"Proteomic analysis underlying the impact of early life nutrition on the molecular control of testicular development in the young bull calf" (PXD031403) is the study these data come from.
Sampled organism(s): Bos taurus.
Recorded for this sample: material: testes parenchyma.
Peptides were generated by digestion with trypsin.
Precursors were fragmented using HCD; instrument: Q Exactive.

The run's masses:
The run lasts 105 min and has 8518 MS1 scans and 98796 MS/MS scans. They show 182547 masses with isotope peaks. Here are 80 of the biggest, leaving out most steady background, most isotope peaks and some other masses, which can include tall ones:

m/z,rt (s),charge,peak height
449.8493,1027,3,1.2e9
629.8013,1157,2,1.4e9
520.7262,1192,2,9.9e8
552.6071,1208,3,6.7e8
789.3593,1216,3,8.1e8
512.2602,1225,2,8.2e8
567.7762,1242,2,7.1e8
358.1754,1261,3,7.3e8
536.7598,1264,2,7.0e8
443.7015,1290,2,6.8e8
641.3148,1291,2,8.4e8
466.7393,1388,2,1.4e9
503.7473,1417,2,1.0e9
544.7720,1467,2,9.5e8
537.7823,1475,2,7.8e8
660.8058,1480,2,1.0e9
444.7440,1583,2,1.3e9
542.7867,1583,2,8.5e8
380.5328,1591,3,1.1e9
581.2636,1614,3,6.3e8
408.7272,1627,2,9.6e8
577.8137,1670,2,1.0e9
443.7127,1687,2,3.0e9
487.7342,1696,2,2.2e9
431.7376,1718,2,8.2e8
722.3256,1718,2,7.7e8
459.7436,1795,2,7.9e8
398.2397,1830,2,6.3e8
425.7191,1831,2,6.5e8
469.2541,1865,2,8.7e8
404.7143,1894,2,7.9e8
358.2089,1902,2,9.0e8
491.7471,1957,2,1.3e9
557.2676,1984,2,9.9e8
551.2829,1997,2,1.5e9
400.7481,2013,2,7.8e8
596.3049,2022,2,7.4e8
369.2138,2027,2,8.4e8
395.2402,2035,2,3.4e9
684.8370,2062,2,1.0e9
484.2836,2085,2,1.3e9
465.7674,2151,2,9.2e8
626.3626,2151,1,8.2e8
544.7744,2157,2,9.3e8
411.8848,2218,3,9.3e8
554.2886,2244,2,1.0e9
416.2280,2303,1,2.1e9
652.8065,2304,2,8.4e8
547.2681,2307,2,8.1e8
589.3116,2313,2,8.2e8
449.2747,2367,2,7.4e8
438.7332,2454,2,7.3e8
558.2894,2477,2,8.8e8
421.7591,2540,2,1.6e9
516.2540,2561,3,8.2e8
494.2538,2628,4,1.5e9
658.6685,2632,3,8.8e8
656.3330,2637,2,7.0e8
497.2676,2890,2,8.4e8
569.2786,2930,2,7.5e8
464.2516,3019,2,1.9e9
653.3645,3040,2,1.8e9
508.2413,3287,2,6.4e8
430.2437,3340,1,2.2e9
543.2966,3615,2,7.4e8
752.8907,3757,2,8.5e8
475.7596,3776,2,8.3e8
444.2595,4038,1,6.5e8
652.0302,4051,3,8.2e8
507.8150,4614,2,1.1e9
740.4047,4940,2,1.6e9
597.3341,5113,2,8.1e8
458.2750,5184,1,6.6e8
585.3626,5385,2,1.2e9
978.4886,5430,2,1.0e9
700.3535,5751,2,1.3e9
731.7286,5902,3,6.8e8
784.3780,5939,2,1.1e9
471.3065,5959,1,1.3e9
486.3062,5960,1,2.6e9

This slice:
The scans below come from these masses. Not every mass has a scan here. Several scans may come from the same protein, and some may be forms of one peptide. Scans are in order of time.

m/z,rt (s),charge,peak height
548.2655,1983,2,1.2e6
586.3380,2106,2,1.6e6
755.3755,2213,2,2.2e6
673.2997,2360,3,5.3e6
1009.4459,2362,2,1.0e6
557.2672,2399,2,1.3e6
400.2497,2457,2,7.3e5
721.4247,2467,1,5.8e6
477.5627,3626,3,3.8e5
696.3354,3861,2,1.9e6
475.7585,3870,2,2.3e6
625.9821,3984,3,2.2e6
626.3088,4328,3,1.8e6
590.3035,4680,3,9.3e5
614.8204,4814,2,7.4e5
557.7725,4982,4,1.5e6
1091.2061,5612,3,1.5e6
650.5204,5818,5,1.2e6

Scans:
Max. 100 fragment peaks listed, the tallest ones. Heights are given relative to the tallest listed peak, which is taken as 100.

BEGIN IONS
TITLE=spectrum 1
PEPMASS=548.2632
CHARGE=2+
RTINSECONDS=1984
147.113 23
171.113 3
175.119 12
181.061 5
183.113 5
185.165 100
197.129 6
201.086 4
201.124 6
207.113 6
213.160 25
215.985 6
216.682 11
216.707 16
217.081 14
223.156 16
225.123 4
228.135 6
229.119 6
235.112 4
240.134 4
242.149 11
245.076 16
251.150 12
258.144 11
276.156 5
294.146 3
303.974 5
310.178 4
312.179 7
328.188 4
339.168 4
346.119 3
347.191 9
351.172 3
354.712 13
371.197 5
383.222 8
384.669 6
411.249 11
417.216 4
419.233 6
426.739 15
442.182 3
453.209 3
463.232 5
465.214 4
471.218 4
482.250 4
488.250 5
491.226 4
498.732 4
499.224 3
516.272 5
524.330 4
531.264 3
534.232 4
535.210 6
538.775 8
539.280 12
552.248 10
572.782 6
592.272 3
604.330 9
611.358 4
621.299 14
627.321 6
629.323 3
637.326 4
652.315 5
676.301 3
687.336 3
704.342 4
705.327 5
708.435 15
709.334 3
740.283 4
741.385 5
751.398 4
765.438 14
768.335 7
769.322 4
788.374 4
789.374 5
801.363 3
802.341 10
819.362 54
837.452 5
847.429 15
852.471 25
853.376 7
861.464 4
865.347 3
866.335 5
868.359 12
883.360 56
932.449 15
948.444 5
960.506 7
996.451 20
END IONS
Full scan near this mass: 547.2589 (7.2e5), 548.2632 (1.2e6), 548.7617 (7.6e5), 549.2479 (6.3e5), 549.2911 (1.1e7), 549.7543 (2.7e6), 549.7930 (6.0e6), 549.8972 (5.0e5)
Best match: VLDS(-h2o)FSNGM(ox)K
ID confidence: 75%
Competing matches: VLDSFS(-h2o)NGM(ox)K, 5%; something else, 20%
The fragments leave the site open.
Assigned peaks for the leading candidate: y1 at 147.113, a2 at 185.165, b2 at 213.160, y2 at 294.146, b3-H2O at 310.178, b3 at 328.188, y3 at 351.172, y7++ at 384.669, y8++ at 442.182, y4 at 465.214, y5-CH4SO at 488.250, y9++ at 498.732, y5-H2O at 534.232, y5-NH3 at 535.210, y5 at 552.248, y7-CH4SO at 704.342, y7 at 768.335, y8-CH4SO at 819.362, y8-H2O at 865.347, y8-NH3 at 866.335, y8 at 883.360, y9-CH4SO at 932.449, y9 at 996.451

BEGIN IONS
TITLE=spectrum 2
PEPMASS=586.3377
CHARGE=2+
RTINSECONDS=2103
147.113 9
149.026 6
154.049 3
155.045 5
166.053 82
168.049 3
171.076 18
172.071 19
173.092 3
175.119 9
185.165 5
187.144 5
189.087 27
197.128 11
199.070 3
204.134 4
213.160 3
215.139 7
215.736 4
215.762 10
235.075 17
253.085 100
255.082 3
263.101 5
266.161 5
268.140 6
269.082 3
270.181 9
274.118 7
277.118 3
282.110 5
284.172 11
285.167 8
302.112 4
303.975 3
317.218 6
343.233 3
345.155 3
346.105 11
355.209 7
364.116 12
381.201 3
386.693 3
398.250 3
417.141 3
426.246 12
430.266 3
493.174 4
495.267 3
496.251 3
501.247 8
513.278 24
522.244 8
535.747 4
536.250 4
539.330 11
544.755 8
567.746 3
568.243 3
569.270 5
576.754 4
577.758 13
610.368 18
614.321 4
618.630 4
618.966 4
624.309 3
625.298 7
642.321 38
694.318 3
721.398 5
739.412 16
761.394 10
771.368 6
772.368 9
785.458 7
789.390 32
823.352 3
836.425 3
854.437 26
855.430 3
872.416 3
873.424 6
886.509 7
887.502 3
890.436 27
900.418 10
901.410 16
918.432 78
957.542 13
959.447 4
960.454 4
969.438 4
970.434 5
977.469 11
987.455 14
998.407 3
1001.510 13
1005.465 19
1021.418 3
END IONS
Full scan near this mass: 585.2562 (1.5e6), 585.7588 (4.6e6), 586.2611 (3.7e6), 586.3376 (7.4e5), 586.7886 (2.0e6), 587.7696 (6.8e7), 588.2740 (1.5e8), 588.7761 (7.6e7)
Best match: LTATGQVASPVK
ID confidence: 90%
Assigned peaks: y1 at 147.113, a2 at 187.144, b2-H2O at 197.128, b2 at 215.139, y3 at 343.233, y4 at 430.266, y8 at 785.458, y9 at 886.509, y10 at 957.542

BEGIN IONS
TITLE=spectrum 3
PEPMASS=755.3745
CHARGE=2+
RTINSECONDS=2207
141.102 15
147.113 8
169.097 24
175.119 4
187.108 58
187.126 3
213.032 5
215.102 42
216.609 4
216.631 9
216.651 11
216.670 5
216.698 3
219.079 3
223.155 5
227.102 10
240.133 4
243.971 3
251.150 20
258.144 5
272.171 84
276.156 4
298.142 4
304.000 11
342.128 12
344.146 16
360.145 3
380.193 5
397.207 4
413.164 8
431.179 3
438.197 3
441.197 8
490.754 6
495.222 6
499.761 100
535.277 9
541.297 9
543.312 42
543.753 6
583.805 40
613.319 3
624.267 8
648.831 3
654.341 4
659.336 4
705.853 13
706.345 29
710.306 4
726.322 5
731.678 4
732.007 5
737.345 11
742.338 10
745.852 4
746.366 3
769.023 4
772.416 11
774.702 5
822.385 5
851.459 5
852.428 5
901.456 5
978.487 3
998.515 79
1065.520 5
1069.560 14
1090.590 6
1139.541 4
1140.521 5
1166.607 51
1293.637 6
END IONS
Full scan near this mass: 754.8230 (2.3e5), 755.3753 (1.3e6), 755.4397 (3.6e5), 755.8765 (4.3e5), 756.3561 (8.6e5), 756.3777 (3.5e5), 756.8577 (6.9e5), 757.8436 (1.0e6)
Best match: DVEPAPETQPGLEK
ID confidence: 99%
Assigned peaks: internal PA-CO at 141.102, y1 at 147.113, internal PA at 169.097, a2 at 187.108, b2 at 215.102, internal EP at 227.102, y2-H2O at 258.144, y2 at 276.156, internal EPA at 298.142, b3 at 344.146, internal VEPA at 397.207, b4 at 441.197, y9-H2O++ at 490.754, y9++ at 499.761, y10++ at 535.277, y5 at 543.312, y11++ at 583.805, y6-NH3 at 654.341, precursor-H2O++ at 746.366, y7 at 772.416, y8 at 901.456, y9 at 998.515, y10 at 1069.560, y11 at 1166.607

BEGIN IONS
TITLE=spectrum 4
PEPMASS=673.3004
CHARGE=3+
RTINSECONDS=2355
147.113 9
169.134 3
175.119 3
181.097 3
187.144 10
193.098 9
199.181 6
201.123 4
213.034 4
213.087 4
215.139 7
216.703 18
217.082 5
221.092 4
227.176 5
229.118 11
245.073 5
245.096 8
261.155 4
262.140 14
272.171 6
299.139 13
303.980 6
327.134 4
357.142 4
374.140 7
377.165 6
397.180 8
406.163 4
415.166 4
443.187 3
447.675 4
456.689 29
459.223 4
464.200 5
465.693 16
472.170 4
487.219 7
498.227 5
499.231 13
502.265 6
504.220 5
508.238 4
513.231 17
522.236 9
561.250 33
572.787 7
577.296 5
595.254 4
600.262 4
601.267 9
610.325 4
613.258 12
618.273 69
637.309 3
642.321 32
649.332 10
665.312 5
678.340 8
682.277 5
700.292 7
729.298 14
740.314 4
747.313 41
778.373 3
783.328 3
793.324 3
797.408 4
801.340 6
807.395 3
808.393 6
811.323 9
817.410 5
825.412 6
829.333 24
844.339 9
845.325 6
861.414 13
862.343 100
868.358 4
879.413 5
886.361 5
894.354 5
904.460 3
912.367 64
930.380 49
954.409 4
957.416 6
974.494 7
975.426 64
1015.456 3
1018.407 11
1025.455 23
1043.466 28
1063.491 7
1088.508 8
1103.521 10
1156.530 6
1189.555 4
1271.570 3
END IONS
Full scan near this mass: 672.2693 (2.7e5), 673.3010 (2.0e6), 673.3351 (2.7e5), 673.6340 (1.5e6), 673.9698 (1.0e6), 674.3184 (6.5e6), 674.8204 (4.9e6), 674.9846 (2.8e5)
Best match: TSHATDSETLLDEGPSDDK
ID confidence: 99%
Assigned peaks: y1 at 147.113, internal TL-CO at 187.144, internal LL-CO at 199.181, internal LD-CO at 201.123, internal TL at 215.139, internal TD at 217.082, internal LL at 227.176, internal LD at 229.118, y2 at 262.140, internal GPSD at 357.142, y3 at 377.165, b4 at 397.180, b8-H2O++ at 406.163, b8++ at 415.166, b9-H2O++ at 456.689, y4 at 464.200, b9++ at 465.693, b5 at 498.227, b10-H2O++ at 513.231, b10++ at 522.236, y5 at 561.250, y6-H2O at 600.262, b6 at 613.258, y6 at 618.273, b7-H2O at 682.277, b7 at 700.292, y7-H2O at 729.298, y7 at 747.313, a8 at 801.340, b8-H2O at 811.323, b8 at 829.333, y8-H2O at 844.339, y8 at 862.343, b9-H2O at 912.367, b9 at 930.380, y9-H2O at 957.416, y9 at 975.426, b10-H2O at 1025.455, b10 at 1043.466, y10 at 1088.508, y11 at 1189.555, b12 at 1271.570

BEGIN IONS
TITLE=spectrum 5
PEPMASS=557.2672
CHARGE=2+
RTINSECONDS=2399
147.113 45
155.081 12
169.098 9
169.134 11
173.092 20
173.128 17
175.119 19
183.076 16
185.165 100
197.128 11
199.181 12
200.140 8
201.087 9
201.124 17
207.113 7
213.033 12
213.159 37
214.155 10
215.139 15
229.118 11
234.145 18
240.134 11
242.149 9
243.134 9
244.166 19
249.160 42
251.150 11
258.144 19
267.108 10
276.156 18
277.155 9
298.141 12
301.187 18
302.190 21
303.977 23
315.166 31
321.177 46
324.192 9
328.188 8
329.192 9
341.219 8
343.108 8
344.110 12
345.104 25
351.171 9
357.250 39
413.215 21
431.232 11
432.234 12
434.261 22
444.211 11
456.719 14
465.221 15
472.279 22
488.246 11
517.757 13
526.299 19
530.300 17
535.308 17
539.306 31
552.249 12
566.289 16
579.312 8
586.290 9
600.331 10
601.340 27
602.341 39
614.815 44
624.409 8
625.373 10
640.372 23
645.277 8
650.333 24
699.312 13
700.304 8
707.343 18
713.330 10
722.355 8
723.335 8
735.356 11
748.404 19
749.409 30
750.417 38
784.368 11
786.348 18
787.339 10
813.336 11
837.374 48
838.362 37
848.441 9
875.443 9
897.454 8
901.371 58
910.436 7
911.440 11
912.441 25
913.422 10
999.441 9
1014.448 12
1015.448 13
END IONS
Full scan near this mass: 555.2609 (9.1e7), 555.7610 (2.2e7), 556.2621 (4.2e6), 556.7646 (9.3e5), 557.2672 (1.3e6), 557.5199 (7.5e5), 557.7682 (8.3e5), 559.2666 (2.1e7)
Best match: VLDSFSNGM(ox)K
ID confidence: 99%
Assigned peaks: y1 at 147.113, a2 at 185.165, b2 at 213.159, b3 at 328.188, y3 at 351.171, y4 at 465.221, y5-CH4SO at 488.246, y5 at 552.249, y6 at 699.312, y7 at 786.348, y8-CH4SO at 837.374, y8 at 901.371, y9 at 1014.448, y9 13C at 1015.448

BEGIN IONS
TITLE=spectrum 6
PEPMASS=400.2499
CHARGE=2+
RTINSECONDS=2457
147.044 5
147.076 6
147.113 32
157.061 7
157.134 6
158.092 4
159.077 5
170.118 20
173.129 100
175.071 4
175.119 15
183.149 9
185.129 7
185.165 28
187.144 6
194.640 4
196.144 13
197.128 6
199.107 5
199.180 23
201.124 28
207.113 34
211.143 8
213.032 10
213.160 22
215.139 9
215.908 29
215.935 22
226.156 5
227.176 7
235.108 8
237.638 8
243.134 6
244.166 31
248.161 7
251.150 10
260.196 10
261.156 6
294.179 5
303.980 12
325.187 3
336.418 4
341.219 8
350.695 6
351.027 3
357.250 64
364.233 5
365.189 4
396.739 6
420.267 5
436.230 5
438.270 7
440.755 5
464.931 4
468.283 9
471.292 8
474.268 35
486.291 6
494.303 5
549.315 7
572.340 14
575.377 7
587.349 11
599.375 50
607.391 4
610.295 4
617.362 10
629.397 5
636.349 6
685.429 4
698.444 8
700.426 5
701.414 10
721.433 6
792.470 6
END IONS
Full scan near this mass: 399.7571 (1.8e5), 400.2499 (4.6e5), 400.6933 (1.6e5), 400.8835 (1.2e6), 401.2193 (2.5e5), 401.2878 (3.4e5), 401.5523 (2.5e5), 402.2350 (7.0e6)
Best match: TVIEPLK
ID confidence: 99%
Assigned peaks: y1 at 147.113, a2 at 173.129, b2 at 201.124, y2 at 260.196, y3 at 357.250, y4-H2O at 468.283, y4 at 486.291, y5 at 599.375, y6 at 698.444

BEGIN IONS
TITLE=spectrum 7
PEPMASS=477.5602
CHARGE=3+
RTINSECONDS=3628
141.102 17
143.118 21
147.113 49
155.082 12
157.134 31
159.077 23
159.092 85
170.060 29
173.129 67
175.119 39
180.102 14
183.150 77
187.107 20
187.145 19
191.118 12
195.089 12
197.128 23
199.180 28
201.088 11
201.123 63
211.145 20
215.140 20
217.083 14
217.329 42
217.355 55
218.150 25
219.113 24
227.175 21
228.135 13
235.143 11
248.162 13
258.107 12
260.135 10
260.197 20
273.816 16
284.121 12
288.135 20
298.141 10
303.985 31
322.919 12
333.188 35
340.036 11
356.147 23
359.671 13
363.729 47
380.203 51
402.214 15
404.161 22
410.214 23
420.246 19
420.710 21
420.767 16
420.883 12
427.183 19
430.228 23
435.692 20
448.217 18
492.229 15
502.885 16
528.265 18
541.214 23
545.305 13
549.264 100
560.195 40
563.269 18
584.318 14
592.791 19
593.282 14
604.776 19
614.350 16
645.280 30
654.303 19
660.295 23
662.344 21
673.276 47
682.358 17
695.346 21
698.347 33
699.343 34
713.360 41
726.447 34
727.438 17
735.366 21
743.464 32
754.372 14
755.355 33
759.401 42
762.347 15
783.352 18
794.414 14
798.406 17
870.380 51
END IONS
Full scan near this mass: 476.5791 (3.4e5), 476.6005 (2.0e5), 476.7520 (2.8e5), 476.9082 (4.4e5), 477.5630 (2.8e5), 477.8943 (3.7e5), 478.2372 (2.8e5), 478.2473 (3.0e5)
Best match: GTFAALSELHC(cam)D(-h2o)K
ID confidence: 40%
Competing matches: something else, 60%
Assigned peaks: y1 at 147.113, b2 at 159.077, b3-H2O at 288.135, y3 at 404.161, y7-NH3++ at 427.183, y7++ at 435.692, b5 at 448.217, y8++ at 492.229, y4 at 541.214, y10++ at 563.269, y5 at 654.303, y6 at 783.352, y7 at 870.380

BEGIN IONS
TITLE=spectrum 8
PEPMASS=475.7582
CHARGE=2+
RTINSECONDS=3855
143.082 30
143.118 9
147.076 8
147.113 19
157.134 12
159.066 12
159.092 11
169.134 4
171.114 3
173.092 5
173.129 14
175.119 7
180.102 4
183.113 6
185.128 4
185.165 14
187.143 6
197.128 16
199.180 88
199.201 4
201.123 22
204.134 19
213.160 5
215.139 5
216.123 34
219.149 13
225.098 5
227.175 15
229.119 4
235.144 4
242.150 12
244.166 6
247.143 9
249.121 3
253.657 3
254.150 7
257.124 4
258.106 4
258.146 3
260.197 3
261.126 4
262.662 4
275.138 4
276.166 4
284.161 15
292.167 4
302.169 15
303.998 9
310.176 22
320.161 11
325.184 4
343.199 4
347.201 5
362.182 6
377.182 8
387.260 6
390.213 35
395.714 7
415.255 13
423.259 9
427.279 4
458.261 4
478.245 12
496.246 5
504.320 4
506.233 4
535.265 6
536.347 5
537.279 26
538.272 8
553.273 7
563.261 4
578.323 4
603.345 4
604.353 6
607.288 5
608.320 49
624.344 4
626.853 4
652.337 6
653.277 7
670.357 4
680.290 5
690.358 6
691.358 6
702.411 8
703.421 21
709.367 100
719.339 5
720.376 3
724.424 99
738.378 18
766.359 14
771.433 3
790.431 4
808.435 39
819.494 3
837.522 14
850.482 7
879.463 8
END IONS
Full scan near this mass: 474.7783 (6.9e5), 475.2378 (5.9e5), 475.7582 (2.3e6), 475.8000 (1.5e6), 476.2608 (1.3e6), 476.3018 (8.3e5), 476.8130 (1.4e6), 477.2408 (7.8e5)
Best match: AAVTAFWGK
ID confidence: 99%
Assigned peaks: b2 at 143.082, y1 at 147.113, imm(W) at 159.092, y2 at 204.134, b3 at 242.150, internal TAF at 320.161, b4-H2O at 325.184, b4 at 343.199, y3 at 390.213, y7-H2O++ at 395.714, y4 at 537.279, y5 at 608.320, y6-H2O at 691.358, y6 at 709.367, y7-H2O at 790.431, y7 at 808.435
Probably mixed in: LISTLIYK, charge 2, m/z 475.80; its peaks: b2 at 227.175, y2 at 310.176, b4 at 415.255, y3 at 423.259, y4 at 536.347, y6 at 724.424

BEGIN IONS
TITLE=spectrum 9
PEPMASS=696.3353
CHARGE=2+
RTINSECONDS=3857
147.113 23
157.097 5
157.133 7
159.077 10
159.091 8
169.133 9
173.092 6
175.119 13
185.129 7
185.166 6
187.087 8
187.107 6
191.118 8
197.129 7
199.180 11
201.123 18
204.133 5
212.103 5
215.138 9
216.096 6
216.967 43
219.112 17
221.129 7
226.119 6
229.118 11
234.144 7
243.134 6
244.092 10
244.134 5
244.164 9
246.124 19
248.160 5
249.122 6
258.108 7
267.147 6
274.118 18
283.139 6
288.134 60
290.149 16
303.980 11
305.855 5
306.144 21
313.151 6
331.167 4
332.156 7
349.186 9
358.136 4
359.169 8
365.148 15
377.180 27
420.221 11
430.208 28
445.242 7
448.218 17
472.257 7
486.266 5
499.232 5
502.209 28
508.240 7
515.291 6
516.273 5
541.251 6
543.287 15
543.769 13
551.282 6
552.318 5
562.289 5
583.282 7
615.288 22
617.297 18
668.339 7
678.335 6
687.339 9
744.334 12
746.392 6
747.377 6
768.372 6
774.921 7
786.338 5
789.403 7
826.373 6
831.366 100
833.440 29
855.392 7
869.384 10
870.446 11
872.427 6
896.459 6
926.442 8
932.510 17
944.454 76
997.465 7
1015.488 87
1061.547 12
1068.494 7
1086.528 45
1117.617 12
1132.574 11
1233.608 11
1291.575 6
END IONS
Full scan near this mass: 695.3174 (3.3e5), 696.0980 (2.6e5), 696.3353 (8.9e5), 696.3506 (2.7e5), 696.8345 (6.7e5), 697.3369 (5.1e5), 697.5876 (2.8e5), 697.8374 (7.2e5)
Best match: GTFAALSELHCDK
ID confidence: 99%
Assigned peaks: y1 at 147.113, internal AL-CO at 157.133, b2 at 159.077, internal AL at 185.129, internal FA-CO at 191.118, internal LS at 201.123, internal EL-CO at 215.138, internal FA at 219.112, internal TF-CO at 221.129, internal EL at 243.134, y2-H2O at 244.134, internal TF at 249.122, b3-H2O at 288.134, internal FAA at 290.149, b3 at 306.144, a4 at 349.186, b4-H2O at 359.169, y3 at 365.148, b4 at 377.180, a5 at 420.221, b5-H2O at 430.208, b5 at 448.218, y4 at 502.209, y9++ at 508.240, b6-H2O at 543.287, y10++ at 543.769, y5 at 615.288, y11++ at 617.297, precursor-H2O++ at 687.339, y6 at 744.334, y7 at 831.366, y8-H2O at 926.442, y8 at 944.454, y9-H2O at 997.465, y9 at 1015.488, y10-H2O at 1068.494, y10 at 1086.528, y11 at 1233.608

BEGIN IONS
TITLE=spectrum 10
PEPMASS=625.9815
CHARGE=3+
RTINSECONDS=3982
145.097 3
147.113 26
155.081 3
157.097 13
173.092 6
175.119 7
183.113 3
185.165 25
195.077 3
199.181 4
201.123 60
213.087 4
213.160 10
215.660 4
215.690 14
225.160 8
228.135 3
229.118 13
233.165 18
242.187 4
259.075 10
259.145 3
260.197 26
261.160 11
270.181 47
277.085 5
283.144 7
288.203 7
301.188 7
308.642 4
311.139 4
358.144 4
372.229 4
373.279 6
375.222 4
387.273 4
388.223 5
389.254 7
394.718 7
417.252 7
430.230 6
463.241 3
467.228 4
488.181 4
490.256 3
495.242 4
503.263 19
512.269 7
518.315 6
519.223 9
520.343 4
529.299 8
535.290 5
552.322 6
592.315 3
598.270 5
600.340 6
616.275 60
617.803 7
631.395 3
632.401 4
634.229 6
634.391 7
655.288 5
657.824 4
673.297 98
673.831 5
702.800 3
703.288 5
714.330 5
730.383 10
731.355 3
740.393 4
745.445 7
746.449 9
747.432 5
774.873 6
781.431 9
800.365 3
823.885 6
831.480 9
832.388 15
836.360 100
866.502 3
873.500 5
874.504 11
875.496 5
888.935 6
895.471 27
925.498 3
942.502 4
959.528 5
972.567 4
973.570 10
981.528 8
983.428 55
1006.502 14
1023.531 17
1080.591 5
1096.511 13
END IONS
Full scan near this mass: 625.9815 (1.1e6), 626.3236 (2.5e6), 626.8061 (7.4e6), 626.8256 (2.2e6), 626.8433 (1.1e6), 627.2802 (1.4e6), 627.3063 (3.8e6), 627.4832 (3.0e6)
Best match: VLDSFSNGMK(cam)HLDDLK
ID confidence: 40%
Competing matches: something else, 60%
Assigned peaks: y1 at 147.113, a2 at 185.165, b2 at 213.160, y2-H2O at 242.187, y2 at 260.197, y3 at 375.222, y4 at 490.256, y11++ at 657.824, y12++ at 731.355, y6 at 740.393, y13++ at 774.873, b14-NH3++ at 800.365, y14-NH3++ at 823.885, y14++ at 832.388, y15++ at 888.935, y7 at 925.498

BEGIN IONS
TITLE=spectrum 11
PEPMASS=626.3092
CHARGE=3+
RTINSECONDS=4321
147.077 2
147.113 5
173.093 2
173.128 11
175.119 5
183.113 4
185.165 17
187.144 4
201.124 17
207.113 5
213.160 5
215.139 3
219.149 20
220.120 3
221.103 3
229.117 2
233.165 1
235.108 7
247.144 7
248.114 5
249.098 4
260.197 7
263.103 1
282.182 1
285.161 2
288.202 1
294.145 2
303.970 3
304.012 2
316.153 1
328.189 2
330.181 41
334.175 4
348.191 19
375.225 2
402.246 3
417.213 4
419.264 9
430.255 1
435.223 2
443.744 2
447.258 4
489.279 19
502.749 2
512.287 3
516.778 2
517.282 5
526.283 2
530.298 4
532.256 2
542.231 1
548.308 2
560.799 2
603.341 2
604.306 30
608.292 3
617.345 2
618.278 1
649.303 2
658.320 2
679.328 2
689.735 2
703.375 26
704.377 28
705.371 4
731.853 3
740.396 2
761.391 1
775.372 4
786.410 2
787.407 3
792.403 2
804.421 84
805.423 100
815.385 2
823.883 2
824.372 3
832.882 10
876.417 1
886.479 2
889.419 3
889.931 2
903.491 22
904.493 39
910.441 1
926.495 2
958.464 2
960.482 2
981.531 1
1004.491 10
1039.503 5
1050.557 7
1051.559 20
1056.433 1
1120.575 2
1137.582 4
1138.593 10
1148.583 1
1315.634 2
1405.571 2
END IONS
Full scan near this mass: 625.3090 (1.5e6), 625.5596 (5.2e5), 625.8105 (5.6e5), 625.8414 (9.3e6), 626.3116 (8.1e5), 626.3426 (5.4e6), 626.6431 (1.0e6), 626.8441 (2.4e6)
Best match: VLDSFSNGMK(cm)HLDDLK
ID confidence: 40%
Competing matches: something else, 60%
Assigned peaks: y1 at 147.113, a2 at 185.165, b2 at 213.160, y2 at 260.197, b3 at 328.189, y3 at 375.225, y5 at 603.341, y11++ at 658.320, y12++ at 731.853, y6 at 740.396, y13++ at 775.372, y14-H2O++ at 823.883, y14-NH3++ at 824.372, y14++ at 832.882, y15++ at 889.419, y7 at 926.495, y11 at 1315.634

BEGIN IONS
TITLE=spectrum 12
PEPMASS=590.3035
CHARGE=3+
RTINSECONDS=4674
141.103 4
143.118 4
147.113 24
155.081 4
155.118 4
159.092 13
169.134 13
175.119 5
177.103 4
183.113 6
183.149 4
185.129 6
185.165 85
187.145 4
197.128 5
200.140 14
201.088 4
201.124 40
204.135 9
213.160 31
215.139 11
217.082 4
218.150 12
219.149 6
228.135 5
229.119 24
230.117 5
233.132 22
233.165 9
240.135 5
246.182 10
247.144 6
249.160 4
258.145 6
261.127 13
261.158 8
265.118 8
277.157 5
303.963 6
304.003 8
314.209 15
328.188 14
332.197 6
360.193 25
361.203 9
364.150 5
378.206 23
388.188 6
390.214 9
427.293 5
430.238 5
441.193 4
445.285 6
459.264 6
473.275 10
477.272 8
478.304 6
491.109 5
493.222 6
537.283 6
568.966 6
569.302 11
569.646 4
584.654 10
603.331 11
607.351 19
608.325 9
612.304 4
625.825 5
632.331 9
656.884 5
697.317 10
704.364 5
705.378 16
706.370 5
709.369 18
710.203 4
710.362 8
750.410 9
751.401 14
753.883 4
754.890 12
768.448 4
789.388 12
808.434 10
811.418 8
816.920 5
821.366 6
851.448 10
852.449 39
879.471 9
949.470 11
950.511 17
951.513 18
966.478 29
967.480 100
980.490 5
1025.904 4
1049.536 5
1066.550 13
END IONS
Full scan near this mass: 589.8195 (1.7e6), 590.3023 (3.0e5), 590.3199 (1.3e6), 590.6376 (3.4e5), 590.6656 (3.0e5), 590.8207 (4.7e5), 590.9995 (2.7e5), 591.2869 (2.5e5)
Compared with scan 8, the neutral mass is about 818.39 Da heavier. Shared peaks include that scan's y1, y2, y3, y4, y5, y6 and y7.
Best match: M(ox)LTAEEKAAVTAFWGK
ID confidence: 99%
Assigned peaks: y1 at 147.113, imm(W) at 159.092, b2-CH4SO at 197.128, y2 at 204.135, a2 at 233.132, b2 at 261.127, y3 at 390.214, y4 at 537.283, precursor-CH4SO+++ at 568.966, precursor-CH4SO+++ 13C at 569.302, y5 at 608.325, y13++ at 704.364, y6 at 709.369, y14++ at 754.890, y7 at 808.434, y8 at 879.471, y9 at 950.511, y9 13C at 951.513
Probably mixed in: LVDTFLEDVK, charge 2, m/z 589.82; its peaks: b2 at 213.160, y2 at 246.182, b3 at 328.188, y5 at 603.331, y7 at 851.448, y8 at 966.478

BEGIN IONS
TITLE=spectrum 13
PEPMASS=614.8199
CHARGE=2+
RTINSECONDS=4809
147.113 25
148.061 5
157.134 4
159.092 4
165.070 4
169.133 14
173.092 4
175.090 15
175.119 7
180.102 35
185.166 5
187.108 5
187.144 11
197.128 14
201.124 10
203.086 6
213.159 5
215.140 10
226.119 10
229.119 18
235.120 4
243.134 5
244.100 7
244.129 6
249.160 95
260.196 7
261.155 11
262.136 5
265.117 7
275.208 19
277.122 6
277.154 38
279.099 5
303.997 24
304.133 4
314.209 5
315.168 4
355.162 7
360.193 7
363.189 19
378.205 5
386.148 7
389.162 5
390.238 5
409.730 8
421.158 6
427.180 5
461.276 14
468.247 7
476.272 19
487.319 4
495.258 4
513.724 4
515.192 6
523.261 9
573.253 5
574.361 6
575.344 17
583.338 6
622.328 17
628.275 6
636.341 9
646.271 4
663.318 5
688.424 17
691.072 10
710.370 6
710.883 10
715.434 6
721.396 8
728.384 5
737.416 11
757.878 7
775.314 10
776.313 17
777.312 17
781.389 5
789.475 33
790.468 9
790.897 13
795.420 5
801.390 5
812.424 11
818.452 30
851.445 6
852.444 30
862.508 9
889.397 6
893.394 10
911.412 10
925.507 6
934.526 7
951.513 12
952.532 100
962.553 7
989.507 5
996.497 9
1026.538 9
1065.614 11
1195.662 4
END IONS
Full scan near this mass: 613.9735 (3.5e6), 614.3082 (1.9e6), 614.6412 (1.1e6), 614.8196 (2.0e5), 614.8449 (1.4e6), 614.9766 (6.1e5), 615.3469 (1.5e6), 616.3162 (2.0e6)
Best match: AMTLM(ox)EYLIK
ID confidence: 90%
Assigned peaks: y1 at 147.113, a2 at 175.090, b2 at 203.086, y2 at 260.196, b3 at 304.133, y6 at 812.424, y7 at 925.507, y8-CH4SO at 962.553
Probably mixed in: LM(ox)C(cam)PQEIVDYIADKK, charge 3, m/z 613.64; its peaks: y2 at 275.208, y3 at 390.238, b3 at 421.158, y4 at 461.276, y5 at 574.361, b5 at 646.271, y6 at 737.416, b6 at 775.314, y7 at 852.444, y8 at 951.513

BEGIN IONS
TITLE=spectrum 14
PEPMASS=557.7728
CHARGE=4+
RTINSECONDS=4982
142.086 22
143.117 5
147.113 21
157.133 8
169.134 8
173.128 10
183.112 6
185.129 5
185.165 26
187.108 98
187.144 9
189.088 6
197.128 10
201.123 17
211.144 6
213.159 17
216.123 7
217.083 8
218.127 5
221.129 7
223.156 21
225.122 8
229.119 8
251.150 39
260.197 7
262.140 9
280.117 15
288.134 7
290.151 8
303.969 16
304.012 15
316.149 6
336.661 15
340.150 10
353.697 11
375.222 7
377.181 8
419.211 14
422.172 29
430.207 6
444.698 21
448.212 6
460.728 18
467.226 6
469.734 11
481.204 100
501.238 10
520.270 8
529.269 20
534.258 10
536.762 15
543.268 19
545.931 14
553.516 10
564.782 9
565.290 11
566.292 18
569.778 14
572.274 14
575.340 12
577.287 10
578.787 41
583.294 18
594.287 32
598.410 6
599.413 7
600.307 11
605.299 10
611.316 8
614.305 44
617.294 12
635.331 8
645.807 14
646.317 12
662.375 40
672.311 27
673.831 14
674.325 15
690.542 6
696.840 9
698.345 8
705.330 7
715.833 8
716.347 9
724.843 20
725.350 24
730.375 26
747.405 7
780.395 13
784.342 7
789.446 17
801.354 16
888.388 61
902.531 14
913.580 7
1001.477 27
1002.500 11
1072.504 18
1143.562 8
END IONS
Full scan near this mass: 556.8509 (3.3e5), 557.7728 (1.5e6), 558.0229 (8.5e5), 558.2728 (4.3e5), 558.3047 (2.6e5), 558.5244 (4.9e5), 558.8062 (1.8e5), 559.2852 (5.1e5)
Best match: HLDDLK(cm)GTFAALSELHC(cam)DK
ID confidence: 75%
Competing matches: something else, 25%
Assigned peaks: y1 at 147.113, internal AL-CO at 157.133, internal LS-CO at 173.128, internal LS-H2O at 183.112, internal AL at 185.129, internal SE-CO at 189.088, internal LS at 201.123, internal SE at 217.083, a2 at 223.156, internal LD at 229.119, b2 at 251.150, y2 at 262.140, y4++ at 280.117, internal FAA at 290.151, y5++ at 336.661, internal GTFA at 377.181, b7++ at 419.211, y3 at 422.172, y7++ at 444.698, b8-H2O++ at 460.728, internal SELH at 467.226, b8++ at 469.734, b4 at 481.204, y8++ at 501.238, b9-H2O++ at 534.258, y9++ at 536.762, b9++ at 543.268, precursor-NH3++++ at 553.516, a5 at 566.292, b10-H2O++ at 569.778, y10++ at 572.274, b10++ at 578.787, y15+++ at 583.294, b5 at 594.287, b11-H2O++ at 605.299, b11++ at 614.305, y11++ at 645.807, y5 at 672.311, y13-H2O++ at 715.833, y13++ at 724.843, y13++ 13C at 725.350, b6 at 780.395, y6-NH3 at 784.342, y6 at 801.354, y7 at 888.388, y8 at 1001.477, y9 at 1072.504, y10 at 1143.562

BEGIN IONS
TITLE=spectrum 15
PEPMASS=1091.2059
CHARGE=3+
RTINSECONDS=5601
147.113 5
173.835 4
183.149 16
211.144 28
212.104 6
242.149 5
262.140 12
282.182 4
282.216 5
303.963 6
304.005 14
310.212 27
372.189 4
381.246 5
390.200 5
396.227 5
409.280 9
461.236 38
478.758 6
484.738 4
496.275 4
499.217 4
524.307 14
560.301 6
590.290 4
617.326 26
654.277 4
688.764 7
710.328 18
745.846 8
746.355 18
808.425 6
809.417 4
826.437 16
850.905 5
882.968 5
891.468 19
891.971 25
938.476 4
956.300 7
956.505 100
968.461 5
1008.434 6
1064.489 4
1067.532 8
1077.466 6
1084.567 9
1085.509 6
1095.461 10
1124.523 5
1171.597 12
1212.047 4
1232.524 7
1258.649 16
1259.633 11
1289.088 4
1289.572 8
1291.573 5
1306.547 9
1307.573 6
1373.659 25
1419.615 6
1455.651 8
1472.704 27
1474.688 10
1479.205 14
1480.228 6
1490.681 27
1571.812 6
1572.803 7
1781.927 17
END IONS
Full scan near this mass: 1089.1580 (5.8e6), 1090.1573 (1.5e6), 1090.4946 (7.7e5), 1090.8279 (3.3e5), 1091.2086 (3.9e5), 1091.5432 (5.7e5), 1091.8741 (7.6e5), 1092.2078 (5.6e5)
Best match: LQSFNSSEDSPNLAPLVVDSSQPLEGVAQDK
ID confidence: 99%
Assigned peaks: y1 at 147.113, internal PL-CO at 183.149, internal PL at 211.144, internal PN at 212.104, b2 at 242.149, y2 at 262.140, internal LAP at 282.182, internal PLV at 310.212, y3-H2O at 372.189, y3 at 390.200, internal PNLA at 396.227, internal PLVV at 409.280, y4 at 461.236, y9++ at 478.758, internal PLEGV at 496.275, internal PLVVD at 524.307, y5 at 560.301, b5 at 590.290, y6 at 617.326, y7 at 746.355, y17-NH3++ at 882.968, y17++ at 891.468, y17++ 13C at 891.971, y9 at 956.505, b9 at 1008.434, y10-NH3 at 1067.532, b10-H2O at 1077.466, y10 at 1084.567, precursor-NH3+++ at 1085.509, b10 at 1095.461, y11 at 1171.597, y12 at 1258.649, b12 at 1306.547, y13 at 1373.659, b13 at 1419.615, y14 at 1472.704, b14 at 1490.681, y15 at 1571.812, y15 13C at 1572.803, y17 at 1781.927

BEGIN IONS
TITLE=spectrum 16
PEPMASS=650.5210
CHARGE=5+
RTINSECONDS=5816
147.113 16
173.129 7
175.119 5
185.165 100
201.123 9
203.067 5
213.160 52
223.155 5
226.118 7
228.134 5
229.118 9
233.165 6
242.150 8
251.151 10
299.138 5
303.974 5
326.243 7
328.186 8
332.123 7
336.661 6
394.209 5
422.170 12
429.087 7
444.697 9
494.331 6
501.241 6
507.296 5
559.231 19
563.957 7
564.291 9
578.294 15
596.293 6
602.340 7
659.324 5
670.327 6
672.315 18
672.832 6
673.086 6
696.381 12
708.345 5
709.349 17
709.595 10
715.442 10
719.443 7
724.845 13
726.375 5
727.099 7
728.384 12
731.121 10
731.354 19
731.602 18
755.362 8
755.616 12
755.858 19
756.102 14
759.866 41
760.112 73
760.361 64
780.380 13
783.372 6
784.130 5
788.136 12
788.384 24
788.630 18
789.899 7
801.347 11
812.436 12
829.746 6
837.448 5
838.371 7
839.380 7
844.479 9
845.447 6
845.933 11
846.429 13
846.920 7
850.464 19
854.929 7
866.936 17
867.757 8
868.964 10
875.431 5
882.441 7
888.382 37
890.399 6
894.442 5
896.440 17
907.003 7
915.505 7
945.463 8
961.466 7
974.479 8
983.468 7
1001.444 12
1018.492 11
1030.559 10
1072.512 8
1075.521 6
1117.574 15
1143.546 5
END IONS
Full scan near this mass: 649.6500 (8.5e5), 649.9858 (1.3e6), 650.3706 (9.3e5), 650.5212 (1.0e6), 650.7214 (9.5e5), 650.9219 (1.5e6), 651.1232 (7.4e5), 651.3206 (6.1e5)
Relative to scan 5, the neutral mass is about 2135.05 Da heavier. Recurring here: scan 5's b2, b3 and y1.
Best match: VLDSFSNGMKHLDDLKGTFAALSELHC(cam)DK
ID confidence: 99%
Assigned peaks: y1 at 147.113, a2 at 185.165, b2 at 213.160, b3 at 328.186, y5++ at 336.661, y3 at 422.170, y7++ at 444.697, y8++ at 501.241, y4 at 559.231, y15+++ at 563.957, y15+++ 13C at 564.291, y5 at 672.315, y13++ at 724.845, b20+++ at 726.375, y14-NH3++ at 780.380, y6 at 801.347, y15++ at 845.447, y7 at 888.382, y16-NH3++ at 894.442, y24+++ at 896.440, y25+++ at 945.463, y26+++ at 974.479, y8-H2O at 983.468, y9 at 1072.512, y10 at 1143.546

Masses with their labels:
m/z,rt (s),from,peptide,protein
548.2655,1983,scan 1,VLDS(-h2o)FSNGM(ox)K (site uncertain),HBB (or a close relative)
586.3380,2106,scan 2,LTATGQVASPVK,LIG3
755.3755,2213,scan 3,DVEPAPETQPGLEK,FAM169A
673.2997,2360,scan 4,TSHATDSETLLDEGPSDDK,FAM169A
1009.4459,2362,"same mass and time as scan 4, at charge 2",TSHATDSETLLDEGPSDDK,FAM169A
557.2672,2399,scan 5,VLDSFSNGM(ox)K,HBB (or a close relative)
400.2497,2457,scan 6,TVIEPLK,POLD1
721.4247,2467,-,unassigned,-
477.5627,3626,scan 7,GTFAALSELHC(cam)D(-h2o)K (only a guess),"HBB (or a close relative), if the peptide is right"
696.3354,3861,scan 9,GTFAALSELHCDK,HBB (or a close relative)
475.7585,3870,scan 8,AAVTAFWGK,HBB (or a close relative)
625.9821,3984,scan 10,VLDSFSNGMK(cam)HLDDLK (only a guess),"HBB (or a close relative), if the peptide is right"
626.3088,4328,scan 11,VLDSFSNGMK(cm)HLDDLK (only a guess),"HBB (or a close relative), if the peptide is right"
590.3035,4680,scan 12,M(ox)LTAEEKAAVTAFWGK,HBB (or a close relative)
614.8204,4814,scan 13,AMTLM(ox)EYLIK,EPN1
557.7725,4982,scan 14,HLDDLK(cm)GTFAALSELHC(cam)DK (uncertain),"HBB (or a close relative), if the peptide is right"
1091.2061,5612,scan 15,LQSFNSSEDSPNLAPLVVDSSQPLEGVAQDK,FAM169A
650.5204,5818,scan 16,VLDSFSNGMKHLDDLKGTFAALSELHC(cam)DK,HBB (or a close relative)

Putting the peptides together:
- Scans 1, 5, 8, 9, 12 and 16: 5 peptides of Hemoglobin subunit beta (HBB, P02070). These scans cover residues 1-16 and 66-94 of its 145 residues. Scans 7, 10, 11 and 14 may belong here too.
- Scans 3, 4 and 15: 3 peptides of Family with sequence similarity 169 member A (FAM169A, A0A3Q1LX85). These scans cover residues 417-430 and 473-522 of its 685 residues.